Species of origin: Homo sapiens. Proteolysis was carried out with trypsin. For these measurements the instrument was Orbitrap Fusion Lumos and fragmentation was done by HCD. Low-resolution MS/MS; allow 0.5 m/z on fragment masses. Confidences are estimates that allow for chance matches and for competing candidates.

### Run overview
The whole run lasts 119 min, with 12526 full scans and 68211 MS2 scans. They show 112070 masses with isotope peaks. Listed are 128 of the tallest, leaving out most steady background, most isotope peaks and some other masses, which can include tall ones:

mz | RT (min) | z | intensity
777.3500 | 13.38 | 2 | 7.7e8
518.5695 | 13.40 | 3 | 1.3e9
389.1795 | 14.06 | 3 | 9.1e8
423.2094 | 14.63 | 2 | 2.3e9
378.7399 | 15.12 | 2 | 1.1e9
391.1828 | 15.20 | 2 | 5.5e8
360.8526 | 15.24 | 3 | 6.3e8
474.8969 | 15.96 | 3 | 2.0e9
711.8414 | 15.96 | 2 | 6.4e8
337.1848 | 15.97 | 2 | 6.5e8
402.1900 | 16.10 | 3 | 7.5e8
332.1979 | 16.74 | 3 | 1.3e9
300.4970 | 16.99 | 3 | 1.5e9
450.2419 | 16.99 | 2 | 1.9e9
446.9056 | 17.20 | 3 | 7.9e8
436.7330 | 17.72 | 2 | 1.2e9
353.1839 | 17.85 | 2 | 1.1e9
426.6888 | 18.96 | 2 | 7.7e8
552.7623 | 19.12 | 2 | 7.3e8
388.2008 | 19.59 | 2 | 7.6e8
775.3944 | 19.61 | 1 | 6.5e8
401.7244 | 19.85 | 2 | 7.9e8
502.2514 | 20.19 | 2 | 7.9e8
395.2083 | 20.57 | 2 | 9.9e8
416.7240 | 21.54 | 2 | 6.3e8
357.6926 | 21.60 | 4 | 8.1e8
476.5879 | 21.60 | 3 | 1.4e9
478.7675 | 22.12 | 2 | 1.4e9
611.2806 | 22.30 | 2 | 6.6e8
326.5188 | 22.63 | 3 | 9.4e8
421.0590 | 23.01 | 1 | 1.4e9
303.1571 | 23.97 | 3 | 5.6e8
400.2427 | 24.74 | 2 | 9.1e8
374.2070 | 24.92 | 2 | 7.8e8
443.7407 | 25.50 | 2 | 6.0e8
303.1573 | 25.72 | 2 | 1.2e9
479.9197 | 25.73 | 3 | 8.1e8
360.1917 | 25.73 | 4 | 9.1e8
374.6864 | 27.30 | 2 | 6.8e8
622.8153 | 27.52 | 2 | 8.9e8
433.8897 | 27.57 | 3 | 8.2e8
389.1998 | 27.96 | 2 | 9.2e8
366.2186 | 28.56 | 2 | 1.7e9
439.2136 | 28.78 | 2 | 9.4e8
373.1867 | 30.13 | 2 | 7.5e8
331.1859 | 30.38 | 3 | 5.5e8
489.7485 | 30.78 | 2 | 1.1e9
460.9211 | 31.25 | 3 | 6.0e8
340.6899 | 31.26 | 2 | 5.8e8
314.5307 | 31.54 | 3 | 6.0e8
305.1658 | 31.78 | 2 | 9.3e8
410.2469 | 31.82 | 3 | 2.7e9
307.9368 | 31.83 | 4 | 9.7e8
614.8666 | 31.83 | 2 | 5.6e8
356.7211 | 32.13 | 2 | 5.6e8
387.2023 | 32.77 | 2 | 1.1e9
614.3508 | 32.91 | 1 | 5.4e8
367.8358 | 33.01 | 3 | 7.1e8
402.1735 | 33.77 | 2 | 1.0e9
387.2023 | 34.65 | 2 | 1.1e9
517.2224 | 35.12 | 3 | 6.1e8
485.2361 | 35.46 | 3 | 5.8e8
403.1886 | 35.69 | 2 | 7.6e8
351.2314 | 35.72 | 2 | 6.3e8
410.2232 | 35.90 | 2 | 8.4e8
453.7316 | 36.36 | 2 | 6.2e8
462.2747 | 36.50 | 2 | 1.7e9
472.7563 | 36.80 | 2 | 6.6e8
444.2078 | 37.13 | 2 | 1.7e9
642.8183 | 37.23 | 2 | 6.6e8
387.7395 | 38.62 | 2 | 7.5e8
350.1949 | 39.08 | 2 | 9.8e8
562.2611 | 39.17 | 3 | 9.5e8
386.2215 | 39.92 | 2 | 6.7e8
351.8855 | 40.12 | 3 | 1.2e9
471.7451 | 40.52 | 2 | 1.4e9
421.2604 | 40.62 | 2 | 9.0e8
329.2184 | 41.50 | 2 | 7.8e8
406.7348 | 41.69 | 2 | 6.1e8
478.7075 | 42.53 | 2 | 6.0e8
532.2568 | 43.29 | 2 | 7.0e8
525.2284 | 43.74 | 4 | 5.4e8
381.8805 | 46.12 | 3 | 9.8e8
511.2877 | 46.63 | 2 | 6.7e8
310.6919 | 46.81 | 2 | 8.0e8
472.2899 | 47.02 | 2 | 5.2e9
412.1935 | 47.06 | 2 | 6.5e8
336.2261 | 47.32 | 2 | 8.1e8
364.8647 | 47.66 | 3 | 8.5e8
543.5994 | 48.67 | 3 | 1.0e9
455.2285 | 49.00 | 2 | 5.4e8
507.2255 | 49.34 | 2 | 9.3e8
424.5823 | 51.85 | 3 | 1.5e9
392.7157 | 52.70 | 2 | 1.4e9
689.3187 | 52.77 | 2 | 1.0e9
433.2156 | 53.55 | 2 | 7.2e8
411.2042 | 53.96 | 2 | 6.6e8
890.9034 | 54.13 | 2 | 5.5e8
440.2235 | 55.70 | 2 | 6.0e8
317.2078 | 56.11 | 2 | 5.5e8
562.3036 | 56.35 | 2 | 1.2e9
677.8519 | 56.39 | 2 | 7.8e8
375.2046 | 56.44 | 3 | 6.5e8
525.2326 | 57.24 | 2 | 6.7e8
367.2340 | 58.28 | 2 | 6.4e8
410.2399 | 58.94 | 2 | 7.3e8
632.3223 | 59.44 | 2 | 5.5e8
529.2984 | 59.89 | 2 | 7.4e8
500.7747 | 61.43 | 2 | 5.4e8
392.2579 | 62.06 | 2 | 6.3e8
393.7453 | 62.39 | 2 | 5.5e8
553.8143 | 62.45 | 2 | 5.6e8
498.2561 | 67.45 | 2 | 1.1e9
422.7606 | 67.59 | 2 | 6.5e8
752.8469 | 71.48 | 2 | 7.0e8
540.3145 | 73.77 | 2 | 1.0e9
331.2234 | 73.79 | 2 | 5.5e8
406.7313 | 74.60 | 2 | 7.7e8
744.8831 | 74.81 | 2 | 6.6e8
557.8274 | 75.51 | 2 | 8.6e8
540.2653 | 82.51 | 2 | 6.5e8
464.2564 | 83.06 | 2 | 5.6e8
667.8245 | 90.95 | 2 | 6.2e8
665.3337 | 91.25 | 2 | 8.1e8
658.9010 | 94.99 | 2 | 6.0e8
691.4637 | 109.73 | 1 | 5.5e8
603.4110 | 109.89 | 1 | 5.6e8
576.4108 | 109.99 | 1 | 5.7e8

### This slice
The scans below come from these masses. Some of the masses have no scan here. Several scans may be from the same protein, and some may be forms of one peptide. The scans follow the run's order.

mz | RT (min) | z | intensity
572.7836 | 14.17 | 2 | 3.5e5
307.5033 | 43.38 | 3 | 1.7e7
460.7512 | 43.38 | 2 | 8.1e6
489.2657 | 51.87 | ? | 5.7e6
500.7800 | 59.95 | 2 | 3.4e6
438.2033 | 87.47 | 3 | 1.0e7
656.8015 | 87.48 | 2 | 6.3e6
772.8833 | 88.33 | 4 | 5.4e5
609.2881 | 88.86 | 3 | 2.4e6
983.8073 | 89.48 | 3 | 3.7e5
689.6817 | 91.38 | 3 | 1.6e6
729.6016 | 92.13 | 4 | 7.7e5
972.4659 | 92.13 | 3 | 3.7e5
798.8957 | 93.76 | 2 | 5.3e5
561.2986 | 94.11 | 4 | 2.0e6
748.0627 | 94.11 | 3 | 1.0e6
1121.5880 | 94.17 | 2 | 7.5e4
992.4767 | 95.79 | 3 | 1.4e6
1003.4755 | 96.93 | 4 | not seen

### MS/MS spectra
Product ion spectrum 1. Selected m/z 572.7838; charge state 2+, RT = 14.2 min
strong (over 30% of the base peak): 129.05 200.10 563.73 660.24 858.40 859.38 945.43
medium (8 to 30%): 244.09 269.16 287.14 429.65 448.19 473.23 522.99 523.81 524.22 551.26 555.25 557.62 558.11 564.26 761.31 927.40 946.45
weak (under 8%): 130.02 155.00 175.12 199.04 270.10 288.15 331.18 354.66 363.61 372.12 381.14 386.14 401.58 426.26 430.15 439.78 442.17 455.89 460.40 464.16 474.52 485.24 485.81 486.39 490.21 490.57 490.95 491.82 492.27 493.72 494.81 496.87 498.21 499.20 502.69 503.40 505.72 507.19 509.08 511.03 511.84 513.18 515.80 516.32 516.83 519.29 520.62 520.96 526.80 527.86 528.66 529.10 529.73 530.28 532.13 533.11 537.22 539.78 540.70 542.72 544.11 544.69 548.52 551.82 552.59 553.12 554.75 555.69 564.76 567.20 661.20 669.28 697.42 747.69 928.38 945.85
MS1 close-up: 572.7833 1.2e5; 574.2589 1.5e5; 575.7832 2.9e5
What each peak is: 175.12 y1 | 200.10 b2 | 269.16 b3-H2O | 287.14 b3 | 429.65 y8^2+ | 448.19 y4 | 473.23 y9^2+ | 485.24 b5 | 563.73 precursor-H2O^2+ | 660.24 y6 | 661.20 y6 isotope | 697.42 b7 | 761.31 y7 | 858.40 y8 | 859.38 y8 isotope | 927.40 y9-H2O | 945.43 y9
Peptide candidates:
- AKSPTPDGSER - 99%
Protein: YTH domain-containing protein 1 (YTHDC1, Q96MU7)

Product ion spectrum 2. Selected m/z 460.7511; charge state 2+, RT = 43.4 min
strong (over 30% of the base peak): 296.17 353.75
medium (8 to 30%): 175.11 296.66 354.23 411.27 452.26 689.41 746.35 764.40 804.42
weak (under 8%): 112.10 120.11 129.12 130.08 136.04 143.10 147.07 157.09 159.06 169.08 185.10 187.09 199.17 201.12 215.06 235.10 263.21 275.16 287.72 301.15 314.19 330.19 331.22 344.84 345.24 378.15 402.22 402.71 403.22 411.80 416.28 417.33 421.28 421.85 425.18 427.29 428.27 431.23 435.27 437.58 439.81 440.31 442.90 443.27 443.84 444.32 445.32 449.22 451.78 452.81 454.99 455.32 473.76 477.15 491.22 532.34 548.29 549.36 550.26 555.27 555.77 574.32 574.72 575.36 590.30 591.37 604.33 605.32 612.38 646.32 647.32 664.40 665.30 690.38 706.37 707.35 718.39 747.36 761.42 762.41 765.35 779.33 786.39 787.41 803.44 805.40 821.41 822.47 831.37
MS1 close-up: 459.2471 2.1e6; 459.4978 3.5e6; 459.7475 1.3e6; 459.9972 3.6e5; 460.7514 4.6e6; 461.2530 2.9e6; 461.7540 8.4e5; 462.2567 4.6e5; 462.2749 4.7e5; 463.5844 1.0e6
What each peak is: 120.11 F immonium | 175.11 y1 | 187.09 a2 | 215.06 b2 | 296.17 y4^2+ | 314.19 y2-NH3 | 330.19 b3 | 331.22 y2 | 353.75 y5^2+ | 411.27 y6^2+ | 427.29 y3-NH3 | 428.27 y3-NH3 isotope | 444.32 y3 | 445.32 y3 isotope | 451.78 precursor-H2O^2+ | 574.32 y4-NH3 | 591.37 y4 | 689.41 y5-NH3 | 690.38 y5-NH3 isotope | 706.37 y5 | 707.35 y5 isotope | 718.39 a6 | 746.35 b6 | 747.36 b6 isotope | 803.44 y6-H2O | 804.42 y6-NH3 | 805.40 y6-NH3 isotope | 821.41 y6 | 822.47 y6 isotope
Peptide candidates:
- VDDFLRR - 99%
Protein: YTH domain-containing protein 1 (YTHDC1, Q96MU7)

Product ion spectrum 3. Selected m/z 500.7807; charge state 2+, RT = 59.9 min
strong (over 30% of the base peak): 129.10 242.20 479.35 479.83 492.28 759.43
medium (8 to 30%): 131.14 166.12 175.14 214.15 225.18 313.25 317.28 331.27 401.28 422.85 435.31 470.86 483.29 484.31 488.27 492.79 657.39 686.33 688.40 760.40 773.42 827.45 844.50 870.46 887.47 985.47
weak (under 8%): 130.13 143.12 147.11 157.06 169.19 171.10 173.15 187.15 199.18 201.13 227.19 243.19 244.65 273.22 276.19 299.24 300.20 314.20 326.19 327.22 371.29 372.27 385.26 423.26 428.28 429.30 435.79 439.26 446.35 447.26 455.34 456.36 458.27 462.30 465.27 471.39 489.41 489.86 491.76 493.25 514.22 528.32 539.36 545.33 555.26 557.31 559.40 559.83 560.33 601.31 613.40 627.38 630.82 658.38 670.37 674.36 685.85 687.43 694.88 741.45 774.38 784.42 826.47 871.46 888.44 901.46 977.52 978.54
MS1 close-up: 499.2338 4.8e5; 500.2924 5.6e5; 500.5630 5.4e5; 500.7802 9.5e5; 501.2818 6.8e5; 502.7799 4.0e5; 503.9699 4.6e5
What each peak is: 129.10 a1 | 175.14 y1 | 214.15 b2 | 299.24 a3 | 313.25 y2-H2O | 327.22 b3 | 331.27 y2 | 422.85 y7^2+ | 446.35 y3 | 456.36 b4 | 528.32 y4-NH3 | 545.33 y4 | 555.26 b5 | 657.39 y5-NH3 | 670.37 b6 | 674.36 y5 | 827.45 y7-NH3 | 844.50 y7
Peptide candidates:
- [Carbamyl]-IGLEVDRR - 85%
Protein: YTH domain-containing protein 1 (YTHDC1, Q96MU7)

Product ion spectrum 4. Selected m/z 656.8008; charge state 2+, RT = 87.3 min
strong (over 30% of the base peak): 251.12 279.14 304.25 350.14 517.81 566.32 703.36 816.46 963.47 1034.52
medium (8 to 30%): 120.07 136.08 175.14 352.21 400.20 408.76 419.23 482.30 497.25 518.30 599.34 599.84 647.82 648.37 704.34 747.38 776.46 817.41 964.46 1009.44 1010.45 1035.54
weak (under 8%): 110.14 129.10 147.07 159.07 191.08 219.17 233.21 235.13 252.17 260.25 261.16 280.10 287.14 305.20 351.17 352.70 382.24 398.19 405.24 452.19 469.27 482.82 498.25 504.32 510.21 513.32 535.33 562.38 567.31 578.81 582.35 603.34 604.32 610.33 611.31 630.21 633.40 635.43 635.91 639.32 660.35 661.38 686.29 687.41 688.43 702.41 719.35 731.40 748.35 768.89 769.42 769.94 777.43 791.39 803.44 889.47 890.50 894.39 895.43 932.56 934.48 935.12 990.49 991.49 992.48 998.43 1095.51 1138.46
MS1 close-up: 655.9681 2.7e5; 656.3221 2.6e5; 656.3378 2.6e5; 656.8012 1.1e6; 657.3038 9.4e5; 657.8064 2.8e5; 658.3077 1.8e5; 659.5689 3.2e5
What each peak is: 110.14 H immonium | 120.07 F immonium | 136.08 Y immonium | 175.14 y1 | 251.12 a2 | 279.14 b2 | 287.14 y2-NH3 | 304.25 y2 | 350.14 b3 | 351.17 b3 isotope | 352.21 y5^2+ | 408.76 y6^2+ | 419.23 y3 | 469.27 a4 | 482.30 y7^2+ | 497.25 b4 | 498.25 b4 isotope | 517.81 y8^2+ | 566.32 y4 | 567.31 y4 isotope | 582.35 a5 | 599.34 y9^2+ | 610.33 b5 | 611.31 b5 isotope | 647.82 precursor-H2O^2+ | 686.29 y5-NH3 | 703.36 y5 | 704.34 y5 isotope | 719.35 a6 | 747.38 b6 | 748.35 b6 isotope | 816.46 y6 | 817.41 y6 isotope | 894.39 b7 | 895.43 b7 isotope | 963.47 y7 | 964.46 y7 isotope | 991.49 b8-H2O | 992.48 b8-H2O isotope | 1009.44 b8 | 1010.45 b8 isotope | 1034.52 y8 | 1035.54 y8 isotope | 1138.46 b9
Peptide candidates:
- DYAFIHFDER - 99%
Protein: Heterogeneous nuclear ribonucleoprotein Q (SYNCRIP, O60506)

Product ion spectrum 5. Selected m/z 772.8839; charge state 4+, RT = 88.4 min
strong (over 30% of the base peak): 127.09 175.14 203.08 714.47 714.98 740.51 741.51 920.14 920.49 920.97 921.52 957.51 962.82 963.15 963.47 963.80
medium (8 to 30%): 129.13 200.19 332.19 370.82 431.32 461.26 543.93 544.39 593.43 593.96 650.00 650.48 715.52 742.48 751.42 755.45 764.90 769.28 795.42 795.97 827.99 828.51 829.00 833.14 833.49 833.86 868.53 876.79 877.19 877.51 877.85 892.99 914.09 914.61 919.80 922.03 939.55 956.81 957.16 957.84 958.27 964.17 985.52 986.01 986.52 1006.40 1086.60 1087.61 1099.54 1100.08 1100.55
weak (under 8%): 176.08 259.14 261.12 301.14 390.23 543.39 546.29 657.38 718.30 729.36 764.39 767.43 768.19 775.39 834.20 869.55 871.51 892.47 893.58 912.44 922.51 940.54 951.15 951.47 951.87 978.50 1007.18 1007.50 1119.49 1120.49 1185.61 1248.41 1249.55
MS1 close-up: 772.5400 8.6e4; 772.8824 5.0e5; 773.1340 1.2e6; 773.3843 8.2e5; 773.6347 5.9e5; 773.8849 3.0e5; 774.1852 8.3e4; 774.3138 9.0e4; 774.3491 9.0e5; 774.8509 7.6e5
What each peak is: 175.14 y1 | 203.08 b2 | 332.19 b3 | 370.82 y6^2+ | 431.32 y3 | 461.26 b4 | 543.93 y9^2+ | 546.29 y4 | 593.43 y10^2+ | 650.00 y11^2+ | 714.47 y12^2+ | 740.51 y6 | 741.51 y6 isotope | 795.42 y21^3+ | 827.99 y14^2+ | 868.53 y7 | 869.55 y7 isotope | 892.47 y15^2+ | 920.14 y24^3+ | 920.97 y16^2+ | 939.55 y8 | 940.54 y8 isotope | 963.15 y25^3+ | 986.01 y17^2+ | 1006.40 b9 | 1086.60 y9 | 1087.61 y9 isotope | 1099.54 y19^2+ | 1119.49 b10 | 1120.49 b10 isotope | 1185.61 y10 | 1248.41 b11 | 1249.55 b11 isotope
Peptide candidates:
- AMEEMNGKDLEGENIEIVFAKPPDQKR - 99%
Protein: Heterogeneous nuclear ribonucleoprotein Q (SYNCRIP, O60506)

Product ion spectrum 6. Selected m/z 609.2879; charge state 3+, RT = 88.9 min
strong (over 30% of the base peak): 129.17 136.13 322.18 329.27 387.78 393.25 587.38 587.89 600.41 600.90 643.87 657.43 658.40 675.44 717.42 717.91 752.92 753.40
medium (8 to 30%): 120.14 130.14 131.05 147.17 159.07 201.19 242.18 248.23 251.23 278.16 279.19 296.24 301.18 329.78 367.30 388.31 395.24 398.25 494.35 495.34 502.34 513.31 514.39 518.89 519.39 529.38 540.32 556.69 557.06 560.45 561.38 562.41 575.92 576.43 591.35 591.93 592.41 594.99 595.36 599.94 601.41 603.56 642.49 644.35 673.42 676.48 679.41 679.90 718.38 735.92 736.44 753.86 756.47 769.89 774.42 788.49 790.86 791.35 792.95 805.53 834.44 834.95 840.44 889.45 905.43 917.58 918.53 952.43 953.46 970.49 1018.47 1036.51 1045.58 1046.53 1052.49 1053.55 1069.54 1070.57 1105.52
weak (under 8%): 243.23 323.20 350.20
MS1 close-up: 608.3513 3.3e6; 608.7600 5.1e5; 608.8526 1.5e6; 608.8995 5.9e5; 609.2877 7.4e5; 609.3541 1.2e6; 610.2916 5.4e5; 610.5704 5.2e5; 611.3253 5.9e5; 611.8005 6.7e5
What each peak is: 120.14 F immonium | 129.17 y1-H2O | 136.13 Y immonium | 147.17 y1 | 159.07 b1 | 322.18 b2 | 387.78 y7^2+ | 393.25 b3 | 518.89 y9^2+ | 540.32 b4 | 587.38 y10^2+ | 591.35 b9^2+ | 603.56 precursor-H2O^3+ | 643.87 y11^2+ | 717.42 y12^2+ | 752.92 y13^2+ | 774.42 y7 | 790.86 b13^2+ | 834.44 y14^2+ | 840.44 b14^2+ | 889.45 y8 | 1036.51 y9 | 1052.49 b8 | 1053.55 b8 isotope
Peptide candidates:
- [Carbamyl]-DYAFIHFDERDGAVK - 85%
Protein: Heterogeneous nuclear ribonucleoprotein Q (SYNCRIP, O60506)

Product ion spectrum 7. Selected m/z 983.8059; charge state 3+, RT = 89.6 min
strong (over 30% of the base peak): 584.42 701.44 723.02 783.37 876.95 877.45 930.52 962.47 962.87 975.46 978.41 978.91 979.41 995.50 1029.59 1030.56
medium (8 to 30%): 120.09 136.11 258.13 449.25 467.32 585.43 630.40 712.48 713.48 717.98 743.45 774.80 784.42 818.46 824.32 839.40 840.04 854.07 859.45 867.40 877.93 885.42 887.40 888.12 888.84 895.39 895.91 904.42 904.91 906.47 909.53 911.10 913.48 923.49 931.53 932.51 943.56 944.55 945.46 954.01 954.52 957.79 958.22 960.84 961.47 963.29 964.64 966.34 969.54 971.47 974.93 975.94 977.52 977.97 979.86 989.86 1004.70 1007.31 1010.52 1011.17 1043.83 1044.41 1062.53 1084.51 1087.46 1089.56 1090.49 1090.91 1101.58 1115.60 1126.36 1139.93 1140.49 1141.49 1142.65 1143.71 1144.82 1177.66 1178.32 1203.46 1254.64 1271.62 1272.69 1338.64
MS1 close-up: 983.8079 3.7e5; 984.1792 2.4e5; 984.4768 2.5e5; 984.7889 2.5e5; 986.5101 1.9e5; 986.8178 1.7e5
What each peak is: 120.09 F immonium | 258.13 y2-NH3 | 584.42 y5 | 585.43 y5 isotope | 712.48 y6 | 723.02 b6 | 783.37 y7 or b14^2+ | 840.04 b15^2+ | 904.42 b16^2+ | 913.48 y8-NH3 | 930.52 y8 | 931.53 y8 isotope | 960.84 b17^2+ | 977.97 precursor-H2O^3+ | 1010.52 b18^2+ | 1029.59 y9 | 1142.65 y10 | 1254.64 y11-NH3 | 1271.62 y11
Peptide candidates:
- AMEEM[Oxidation]N[Deamidated]GKDLEGENIEIVFAKPPDQK - 20%
- AM[Oxidation]EEMNGKDLEGENIEIVFAKPPDQK isolated at M+1 - 5%
- AM[Oxidation]EEMN[Deamidated]GKDLEGENIEIVFAKPPDQK - 5%
Protein: Heterogeneous nuclear ribonucleoprotein Q (SYNCRIP, O60506), if the peptide is right

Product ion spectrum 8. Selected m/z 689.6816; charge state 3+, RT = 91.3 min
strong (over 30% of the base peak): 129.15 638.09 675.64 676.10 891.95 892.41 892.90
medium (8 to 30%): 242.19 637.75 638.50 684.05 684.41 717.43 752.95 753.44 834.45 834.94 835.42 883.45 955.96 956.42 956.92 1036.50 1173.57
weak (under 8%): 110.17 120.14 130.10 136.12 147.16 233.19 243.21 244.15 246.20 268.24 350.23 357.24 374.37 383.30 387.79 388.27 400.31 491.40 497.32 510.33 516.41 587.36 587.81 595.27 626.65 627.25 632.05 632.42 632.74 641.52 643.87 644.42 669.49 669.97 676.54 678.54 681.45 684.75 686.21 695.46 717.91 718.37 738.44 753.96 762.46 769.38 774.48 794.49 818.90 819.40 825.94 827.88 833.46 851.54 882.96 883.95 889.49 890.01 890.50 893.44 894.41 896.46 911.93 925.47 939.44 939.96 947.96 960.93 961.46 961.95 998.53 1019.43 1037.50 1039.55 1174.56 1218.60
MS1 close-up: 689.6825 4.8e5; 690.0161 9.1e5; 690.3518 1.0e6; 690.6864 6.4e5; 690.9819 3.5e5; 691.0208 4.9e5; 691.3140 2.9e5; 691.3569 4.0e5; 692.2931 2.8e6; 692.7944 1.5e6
Compared with scan 6, this peptide measures about 241.18 Da heavier. Shared peaks include that scan's y7, y8, y9, y10^2+, y11^2+, y12^2+, y13^2+ and y14^2+. Moved by the same mass: that scan's b1 to 400.31 (b3 here).
What each peak is: 110.17 H immonium | 120.14 F immonium | 129.15 a1 or y1-H2O | 136.12 Y immonium | 147.16 y1 | 246.20 y2 | 374.37 y4 | 400.31 b3 | 587.36 y10^2+ | 638.09 y16^3+ | 643.87 y11^2+ | 684.05 precursor-H2O^3+ | 717.43 y12^2+ | 752.95 y13^2+ | 774.48 y7 | 834.45 y14^2+ | 889.49 y8 | 892.41 y15^2+ | 956.42 y16^2+ | 1036.50 y9 | 1037.50 y9 isotope | 1173.57 y10 | 1174.56 y10 isotope
Peptide candidates:
- [Carbamyl]-LKDYAFIHFDERDGAVK - 80%
Protein: Heterogeneous nuclear ribonucleoprotein Q (SYNCRIP, O60506), if the peptide is right

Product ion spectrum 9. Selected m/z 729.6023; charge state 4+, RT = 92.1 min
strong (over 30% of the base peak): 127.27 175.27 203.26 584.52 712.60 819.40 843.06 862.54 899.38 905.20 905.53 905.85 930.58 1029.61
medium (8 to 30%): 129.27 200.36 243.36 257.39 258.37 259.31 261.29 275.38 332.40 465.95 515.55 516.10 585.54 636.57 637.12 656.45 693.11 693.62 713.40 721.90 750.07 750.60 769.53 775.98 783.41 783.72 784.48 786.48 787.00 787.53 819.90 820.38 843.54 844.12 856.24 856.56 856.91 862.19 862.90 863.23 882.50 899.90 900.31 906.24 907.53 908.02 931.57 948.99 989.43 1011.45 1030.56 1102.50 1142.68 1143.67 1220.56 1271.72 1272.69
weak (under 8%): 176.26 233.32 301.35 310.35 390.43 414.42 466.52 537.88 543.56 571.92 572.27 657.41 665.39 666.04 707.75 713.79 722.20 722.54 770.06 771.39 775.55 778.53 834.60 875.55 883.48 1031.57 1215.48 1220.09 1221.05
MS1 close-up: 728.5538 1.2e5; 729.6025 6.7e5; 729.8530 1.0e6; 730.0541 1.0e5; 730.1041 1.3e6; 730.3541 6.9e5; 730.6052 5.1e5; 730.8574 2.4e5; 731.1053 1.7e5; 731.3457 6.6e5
Against scan 5, this peptide measures about 173.13 Da lighter. Recurring here: scan 5's b2 and b3. Shifted by that mass, divided by the ion's charge: scan 5's y24^3+ to 862.54 (y23^3+ here), y25^3+ to 905.53 (y24^3+ here).
What each peak is: 129.27 y1-H2O | 175.27 a2 | 203.26 b2 | 257.39 y2-H2O | 258.37 y2-NH3 | 275.38 y2 | 332.40 b3 | 390.43 y3 | 465.95 y8^2+ | 515.55 y9^2+ | 572.27 y10^2+ | 584.52 y5 | 585.54 y5 isotope | 693.11 y12^2+ | 712.60 y6 | 750.07 y13^2+ | 783.72 y7 | 819.40 y22^3+ | 843.06 y15^2+ or b23^3+ | 856.56 b8-H2O or y23-H2O^3+ | 862.54 y23^3+ | 905.53 y24^3+ | 907.53 y16^2+ | 930.58 y8 | 931.57 y8 isotope | 989.43 b9 | 1029.61 y9 | 1030.56 y9 isotope | 1102.50 b10 or b20^2+ | 1142.68 y10 | 1143.67 y10 isotope | 1215.48 b22^2+ | 1271.72 y11 or b12-NH3
Peptide candidates:
- AMEEMN[Ammonia-loss]GKDLEGENIEIVFAKPPDQK - 65%
Protein: Heterogeneous nuclear ribonucleoprotein Q (SYNCRIP, O60506), if the peptide is right

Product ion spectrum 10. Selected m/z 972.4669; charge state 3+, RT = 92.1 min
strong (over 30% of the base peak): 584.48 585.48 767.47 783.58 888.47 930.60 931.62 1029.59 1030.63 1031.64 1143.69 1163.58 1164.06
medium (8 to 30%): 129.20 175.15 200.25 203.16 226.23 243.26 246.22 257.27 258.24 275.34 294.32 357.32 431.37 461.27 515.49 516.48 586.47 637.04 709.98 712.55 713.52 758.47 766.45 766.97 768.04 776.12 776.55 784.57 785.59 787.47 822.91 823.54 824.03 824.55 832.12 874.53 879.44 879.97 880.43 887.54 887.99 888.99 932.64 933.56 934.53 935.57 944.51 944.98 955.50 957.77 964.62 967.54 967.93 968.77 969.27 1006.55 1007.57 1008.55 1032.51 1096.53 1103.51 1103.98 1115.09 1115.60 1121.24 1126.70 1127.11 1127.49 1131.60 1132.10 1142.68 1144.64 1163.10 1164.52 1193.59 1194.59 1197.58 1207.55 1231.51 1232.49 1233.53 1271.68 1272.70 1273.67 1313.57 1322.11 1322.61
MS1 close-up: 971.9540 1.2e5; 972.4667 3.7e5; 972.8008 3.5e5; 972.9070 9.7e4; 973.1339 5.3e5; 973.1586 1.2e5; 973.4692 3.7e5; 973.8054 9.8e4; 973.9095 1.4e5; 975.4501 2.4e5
Relative to scan 5, this peptide measures about 173.13 Da lighter. Recurring here: scan 5's b2, b4 and b9.
What each peak is: 129.20 y1-H2O | 203.16 b2 | 257.27 y2-H2O | 258.24 y2-NH3 | 275.34 y2 | 461.27 b4 | 584.48 y5 | 712.55 y6 | 783.58 y7 | 822.91 b15^2+ | 887.54 b16^2+ | 930.60 y8 | 1006.55 b9 | 1029.59 y9 | 1142.68 y10 | 1271.68 y11
Peptide candidates:
- AMEEMNGKDLEGEN[Ammonia-loss]IEIVFAKPPDQK - 55%
- AMEEMN[Ammonia-loss]GKDLEGENIEIVFAKPPDQK - 5%
Protein: Heterogeneous nuclear ribonucleoprotein Q (SYNCRIP, O60506), if the peptide is right

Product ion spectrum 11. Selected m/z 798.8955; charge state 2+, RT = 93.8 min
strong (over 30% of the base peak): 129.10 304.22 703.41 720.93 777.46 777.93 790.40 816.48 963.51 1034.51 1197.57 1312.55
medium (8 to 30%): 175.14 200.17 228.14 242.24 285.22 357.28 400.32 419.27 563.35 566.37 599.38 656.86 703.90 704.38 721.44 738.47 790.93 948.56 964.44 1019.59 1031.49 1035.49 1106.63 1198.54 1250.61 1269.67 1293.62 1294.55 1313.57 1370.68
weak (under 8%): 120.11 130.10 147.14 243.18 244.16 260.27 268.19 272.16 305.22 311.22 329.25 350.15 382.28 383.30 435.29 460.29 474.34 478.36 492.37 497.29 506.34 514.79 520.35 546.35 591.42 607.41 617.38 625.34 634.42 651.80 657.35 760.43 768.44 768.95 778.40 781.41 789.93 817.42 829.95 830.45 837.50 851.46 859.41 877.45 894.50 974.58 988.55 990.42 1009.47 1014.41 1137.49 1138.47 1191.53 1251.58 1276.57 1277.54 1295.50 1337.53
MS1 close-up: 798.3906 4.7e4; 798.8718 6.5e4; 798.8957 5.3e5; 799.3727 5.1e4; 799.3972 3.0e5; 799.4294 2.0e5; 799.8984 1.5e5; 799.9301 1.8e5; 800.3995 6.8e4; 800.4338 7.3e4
What each peak is: 120.11 F immonium | 129.10 a1 | 175.14 y1 | 268.19 b2-NH3 | 285.22 b2 | 304.22 y2 | 382.28 b3-H2O | 400.32 b3 | 419.27 y3 | 546.35 b4-NH3 | 563.35 b4 | 566.37 y4 | 599.38 y9^2+ | 617.38 b5-NH3 | 634.42 b5 | 656.86 y10^2+ | 703.41 y5 | 720.93 y11^2+ | 781.41 b6 | 789.93 precursor-H2O^2+ | 816.48 y6 | 817.42 y6 isotope | 877.45 b7-NH3 | 894.50 b7 | 963.51 y7 | 964.44 y7 isotope | 1031.49 b8 | 1034.51 y8 | 1035.49 y8 isotope | 1197.57 y9 | 1198.54 y9 isotope | 1276.57 b10-NH3 | 1277.54 b10-NH3 isotope | 1293.62 b10 | 1294.55 b10 isotope | 1312.55 y10 | 1313.57 y10 isotope
Peptide candidates:
- [Carbamyl]-LKDYAFIHFDER - 40%
Protein: Heterogeneous nuclear ribonucleoprotein Q (SYNCRIP, O60506), if the peptide is right

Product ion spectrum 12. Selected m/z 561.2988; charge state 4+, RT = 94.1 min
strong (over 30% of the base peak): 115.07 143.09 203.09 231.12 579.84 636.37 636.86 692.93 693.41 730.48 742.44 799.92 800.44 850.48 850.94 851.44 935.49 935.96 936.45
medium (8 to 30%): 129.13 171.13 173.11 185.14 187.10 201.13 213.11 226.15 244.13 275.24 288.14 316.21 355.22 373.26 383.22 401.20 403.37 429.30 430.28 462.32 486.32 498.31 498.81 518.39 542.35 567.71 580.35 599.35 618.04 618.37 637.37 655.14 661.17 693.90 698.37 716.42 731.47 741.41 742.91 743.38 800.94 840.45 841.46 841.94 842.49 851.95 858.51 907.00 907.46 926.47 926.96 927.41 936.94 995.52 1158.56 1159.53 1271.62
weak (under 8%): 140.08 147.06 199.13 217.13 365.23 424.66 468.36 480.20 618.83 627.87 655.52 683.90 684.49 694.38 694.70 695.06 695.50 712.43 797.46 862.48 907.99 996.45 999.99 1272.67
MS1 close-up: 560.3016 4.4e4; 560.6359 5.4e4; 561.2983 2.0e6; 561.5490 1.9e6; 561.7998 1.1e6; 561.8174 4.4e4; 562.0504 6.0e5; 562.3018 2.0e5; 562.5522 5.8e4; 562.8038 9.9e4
What each peak is: 115.07 a1 | 129.13 y1-H2O | 143.09 b1 | 147.06 y1 | 226.15 b2-H2O | 244.13 b2 | 275.24 y2 | 355.22 b3-H2O | 373.26 b3 | 403.37 y3 | 424.66 y10^3+ | 430.28 b4 | 486.32 b9^2+ | 498.31 y8^2+ | 518.39 y4 | 579.84 y9^2+ | 636.37 y10^2+ | 692.93 y11^2+ or b12^2+ | 712.43 y6-H2O | 730.48 y6 | 731.47 y6 isotope | 741.41 b7-H2O | 742.44 y12^2+ | 799.92 y13^2+ | 840.45 b8-H2O or y7-H2O | 850.94 y14^2+ | 858.51 y7 or b8 | 907.46 y15^2+ | 935.96 y16^2+ | 995.52 y8 | 996.45 y8 isotope | 999.99 y17^2+ | 1158.56 y9 | 1159.53 y9 isotope | 1271.62 y10 | 1272.67 y10 isotope
Peptide candidates:
- [Carbamyl]-VTEGLTDVILYHQPDDKKK - 85%
Protein: Heterogeneous nuclear ribonucleoprotein Q (SYNCRIP, O60506)

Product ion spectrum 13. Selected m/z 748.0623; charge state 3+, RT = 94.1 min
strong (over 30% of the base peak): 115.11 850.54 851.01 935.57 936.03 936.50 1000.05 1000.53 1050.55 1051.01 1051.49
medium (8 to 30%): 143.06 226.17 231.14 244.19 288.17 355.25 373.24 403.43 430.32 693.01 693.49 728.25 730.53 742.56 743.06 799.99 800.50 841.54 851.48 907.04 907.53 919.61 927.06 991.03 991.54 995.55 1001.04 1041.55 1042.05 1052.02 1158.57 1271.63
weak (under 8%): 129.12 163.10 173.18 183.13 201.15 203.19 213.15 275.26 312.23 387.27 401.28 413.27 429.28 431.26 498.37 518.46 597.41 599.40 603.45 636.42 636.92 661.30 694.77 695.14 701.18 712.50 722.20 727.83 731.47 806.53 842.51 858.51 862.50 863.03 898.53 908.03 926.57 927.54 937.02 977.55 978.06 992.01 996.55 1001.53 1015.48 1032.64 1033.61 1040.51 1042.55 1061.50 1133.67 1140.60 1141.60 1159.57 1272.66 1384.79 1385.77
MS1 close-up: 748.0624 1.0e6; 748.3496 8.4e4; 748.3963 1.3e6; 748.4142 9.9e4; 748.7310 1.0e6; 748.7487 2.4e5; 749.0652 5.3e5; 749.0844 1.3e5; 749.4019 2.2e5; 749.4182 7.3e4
The same neutral mass as scan 12, at another charge and at about the same time. Recurring here: scan 12's y8, y9, y10, y10^2+, y13^2+, y14^2+, y15^2+ and y16^2+.
What each peak is: 115.11 a1 | 143.06 b1 | 226.17 b2-H2O | 244.19 b2 | 275.26 y2 | 355.25 b3-H2O | 373.24 b3 | 403.43 y3 | 430.32 b4 | 431.26 b4 isotope | 518.46 y4 | 636.42 y10^2+ | 693.01 y11^2+ or b12^2+ | 712.50 y6-H2O | 730.53 y6 | 731.47 y6 isotope | 799.99 y13^2+ | 841.54 y7-NH3 or y14-H2O^2+ | 850.54 y14^2+ | 863.03 b15^2+ | 907.04 y15^2+ | 935.57 y16^2+ | 977.55 y8-H2O | 995.55 y8 | 996.55 y8 isotope | 1000.53 y17^2+ | 1051.01 y18^2+ | 1158.57 y9 | 1159.57 y9 isotope | 1271.63 y10 | 1272.66 y10 isotope
Peptide candidates:
- [Carbamyl]-VTEGLTDVILYHQPDDKKK - 90%
Protein: Heterogeneous nuclear ribonucleoprotein Q (SYNCRIP, O60506)

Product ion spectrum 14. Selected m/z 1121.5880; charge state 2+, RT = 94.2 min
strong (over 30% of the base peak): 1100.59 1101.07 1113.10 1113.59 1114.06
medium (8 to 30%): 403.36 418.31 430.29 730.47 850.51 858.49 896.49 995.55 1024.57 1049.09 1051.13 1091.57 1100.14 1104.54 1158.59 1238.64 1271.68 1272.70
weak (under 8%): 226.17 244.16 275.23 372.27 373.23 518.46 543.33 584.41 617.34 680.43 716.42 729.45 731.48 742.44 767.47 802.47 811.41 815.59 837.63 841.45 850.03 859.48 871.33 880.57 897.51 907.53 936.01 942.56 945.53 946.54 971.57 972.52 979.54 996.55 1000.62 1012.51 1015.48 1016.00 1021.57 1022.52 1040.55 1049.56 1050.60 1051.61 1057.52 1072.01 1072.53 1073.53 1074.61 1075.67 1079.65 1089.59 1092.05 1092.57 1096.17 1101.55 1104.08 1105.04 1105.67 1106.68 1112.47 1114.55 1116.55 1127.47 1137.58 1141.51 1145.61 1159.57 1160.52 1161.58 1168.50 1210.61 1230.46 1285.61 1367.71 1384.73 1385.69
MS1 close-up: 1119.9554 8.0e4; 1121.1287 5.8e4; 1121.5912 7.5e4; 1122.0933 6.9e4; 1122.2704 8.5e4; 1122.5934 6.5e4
The same neutral mass as scan 13, at another charge and at about the same time. Shared peaks include scan 13's y2, y3, y4, y6, y8, y9, y10 and y14^2+.
What each peak is: 226.17 b2-H2O | 244.16 b2 | 275.23 y2 | 373.23 b3 | 403.36 y3 | 430.29 b4 | 518.46 y4 | 543.33 b5 | 730.47 y6 | 850.51 y14^2+ | 858.49 b8 or y7 | 971.57 b9 | 972.52 b9 isotope | 995.55 y8 | 996.55 y8 isotope | 1158.59 y9 | 1159.57 y9 isotope | 1271.68 y10
Peptide candidates:
- [Carbamyl]-VTEGLTDVILYHQPDDKKK - 90%
Protein: Heterogeneous nuclear ribonucleoprotein Q (SYNCRIP, O60506)

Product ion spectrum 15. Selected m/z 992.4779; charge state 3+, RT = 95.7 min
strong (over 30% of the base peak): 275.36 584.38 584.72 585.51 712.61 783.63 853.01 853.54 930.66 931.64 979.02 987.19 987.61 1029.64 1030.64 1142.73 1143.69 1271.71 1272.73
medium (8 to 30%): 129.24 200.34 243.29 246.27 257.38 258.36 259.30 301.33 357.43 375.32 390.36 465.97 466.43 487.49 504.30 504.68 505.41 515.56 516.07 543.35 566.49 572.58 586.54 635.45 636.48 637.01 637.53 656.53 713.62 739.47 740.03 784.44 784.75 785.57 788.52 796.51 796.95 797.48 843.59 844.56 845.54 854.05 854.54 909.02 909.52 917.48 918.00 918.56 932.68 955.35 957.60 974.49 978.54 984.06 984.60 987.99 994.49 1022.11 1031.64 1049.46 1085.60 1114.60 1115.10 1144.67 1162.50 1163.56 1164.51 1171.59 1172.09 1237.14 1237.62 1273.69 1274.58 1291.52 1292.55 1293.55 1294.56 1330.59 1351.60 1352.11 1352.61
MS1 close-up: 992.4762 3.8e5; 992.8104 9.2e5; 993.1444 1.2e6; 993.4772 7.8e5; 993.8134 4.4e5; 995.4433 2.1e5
What each peak is: 246.27 b2 | 275.36 y2 | 375.32 b3 | 390.36 y3 | 487.49 y4 | 504.30 b4 | 515.56 y9^2+ | 584.38 y5 | 635.45 b5 | 712.61 y6 | 713.62 y6 isotope | 739.47 b13^2+ | 783.63 y7 | 784.44 y7 isotope | 796.51 b14^2+ | 853.01 b15^2+ | 917.48 b16^2+ or b8-NH3 | 930.66 y8 | 931.64 y8 isotope | 1029.64 y9 | 1030.64 y9 isotope | 1049.46 b9 | 1142.73 y10 | 1143.69 y10 isotope | 1162.50 b10 or y21-H2O^2+ | 1171.59 y21^2+ | 1271.71 y11 | 1291.52 b11 | 1330.59 b12-H2O | 1351.60 b24^2+
Peptide candidates:
- [Carbamyl]-AMEEMNGKDLEGENIEIVFAKPPDQK - 55%
Protein: Heterogeneous nuclear ribonucleoprotein Q (SYNCRIP, O60506), if the peptide is right

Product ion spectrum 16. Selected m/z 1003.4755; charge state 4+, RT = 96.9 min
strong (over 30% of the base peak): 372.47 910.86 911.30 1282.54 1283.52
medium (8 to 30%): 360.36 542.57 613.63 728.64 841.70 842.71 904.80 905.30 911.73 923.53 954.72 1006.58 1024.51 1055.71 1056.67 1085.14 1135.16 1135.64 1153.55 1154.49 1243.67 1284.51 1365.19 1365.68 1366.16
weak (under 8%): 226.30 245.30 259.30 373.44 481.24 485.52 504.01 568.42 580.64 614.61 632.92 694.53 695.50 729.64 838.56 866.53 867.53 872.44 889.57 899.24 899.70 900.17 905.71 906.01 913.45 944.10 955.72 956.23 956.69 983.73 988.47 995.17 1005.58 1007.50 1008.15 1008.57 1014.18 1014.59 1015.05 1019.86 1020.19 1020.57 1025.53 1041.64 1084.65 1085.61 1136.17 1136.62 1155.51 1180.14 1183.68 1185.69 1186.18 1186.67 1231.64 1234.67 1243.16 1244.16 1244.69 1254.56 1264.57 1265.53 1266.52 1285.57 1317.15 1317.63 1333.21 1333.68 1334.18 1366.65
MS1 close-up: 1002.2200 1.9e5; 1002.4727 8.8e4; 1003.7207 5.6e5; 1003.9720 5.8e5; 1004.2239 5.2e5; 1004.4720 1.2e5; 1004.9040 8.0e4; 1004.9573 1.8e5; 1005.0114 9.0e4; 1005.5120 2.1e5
What each peak is: 372.47 y3 | 373.44 y3 isotope | 485.52 y4 | 542.57 y5 | 613.63 y6 | 614.61 y6 isotope | 695.50 b6 | 728.64 y7 | 729.64 y7 isotope | 841.70 y8 | 842.71 y8 isotope | 866.53 b8 | 867.53 b8 isotope | 910.86 y25^3+ | 923.53 b9 | 954.72 y9 | 955.72 y9 isotope | 1006.58 b10-H2O | 1007.50 b10-H2O isotope | 1024.51 b10 or y28-H2O^3+ | 1055.71 y10 | 1056.67 y10 isotope | 1135.16 y21^2+ | 1153.55 b11 | 1154.49 b11 isotope | 1282.54 b12 | 1283.52 b12 isotope | 1365.19 y25^2+
Peptide candidates:
- [Carbamyl]-ATEHVNGNGTEEPM[Oxidation]DTTSAVIHSENFQTLLDAGLPQK - 55%
Protein: Heterogeneous nuclear ribonucleoprotein Q (SYNCRIP, O60506), if the peptide is right

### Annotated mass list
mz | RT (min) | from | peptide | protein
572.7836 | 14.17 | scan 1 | AKSPTPDGSER | YTHDC1
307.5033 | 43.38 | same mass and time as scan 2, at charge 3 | VDDFLRR | YTHDC1
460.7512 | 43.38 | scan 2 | VDDFLRR | YTHDC1
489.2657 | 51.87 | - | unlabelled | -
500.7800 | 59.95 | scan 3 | [Carbamyl]-IGLEVDRR | YTHDC1
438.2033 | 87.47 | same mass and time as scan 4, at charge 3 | DYAFIHFDER | SYNCRIP
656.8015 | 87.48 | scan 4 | DYAFIHFDER | SYNCRIP
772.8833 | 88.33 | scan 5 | AMEEMNGKDLEGENIEIVFAKPPDQKR | SYNCRIP
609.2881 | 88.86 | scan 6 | [Carbamyl]-DYAFIHFDERDGAVK | SYNCRIP
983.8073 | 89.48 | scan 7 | AMEEM[Oxidation]N[Deamidated]GKDLEGENIEIVFAKPPDQK (only a guess) | SYNCRIP, if the peptide is right
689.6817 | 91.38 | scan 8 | [Carbamyl]-LKDYAFIHFDERDGAVK (uncertain) | SYNCRIP, if the peptide is right
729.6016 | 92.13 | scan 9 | AMEEMN[Ammonia-loss]GKDLEGENIEIVFAKPPDQK (uncertain) | SYNCRIP, if the peptide is right
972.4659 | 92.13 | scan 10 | AMEEMNGKDLEGEN[Ammonia-loss]IEIVFAKPPDQK (uncertain) | SYNCRIP, if the peptide is right
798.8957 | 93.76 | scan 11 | [Carbamyl]-LKDYAFIHFDER (only a guess) | SYNCRIP, if the peptide is right
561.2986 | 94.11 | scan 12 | [Carbamyl]-VTEGLTDVILYHQPDDKKK | SYNCRIP
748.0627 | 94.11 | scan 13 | [Carbamyl]-VTEGLTDVILYHQPDDKKK | SYNCRIP
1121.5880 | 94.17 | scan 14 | [Carbamyl]-VTEGLTDVILYHQPDDKKK | SYNCRIP
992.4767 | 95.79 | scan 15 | [Carbamyl]-AMEEMNGKDLEGENIEIVFAKPPDQK (uncertain) | SYNCRIP, if the peptide is right
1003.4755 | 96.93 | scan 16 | [Carbamyl]-ATEHVNGNGTEEPM[Oxidation]DTTSAVIHSENFQTLLDAGLPQK (uncertain) | SYNCRIP, if the peptide is right

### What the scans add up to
- Scans 1, 2 and 3: 3 peptides of YTH domain-containing protein 1 (YTHDC1, Q96MU7). These scans cover residues 144-162 and 660-666 of its 727 residues.
- Scans 4, 5, 6, 12, 13 and 14: 4 peptides of Heterogeneous nuclear ribonucleoprotein Q (SYNCRIP, O60506). These scans cover residues 266-284 and 372-413 of its 623 residues. Scans 7, 8, 9, 10, 11, 15 and 16 may belong here too.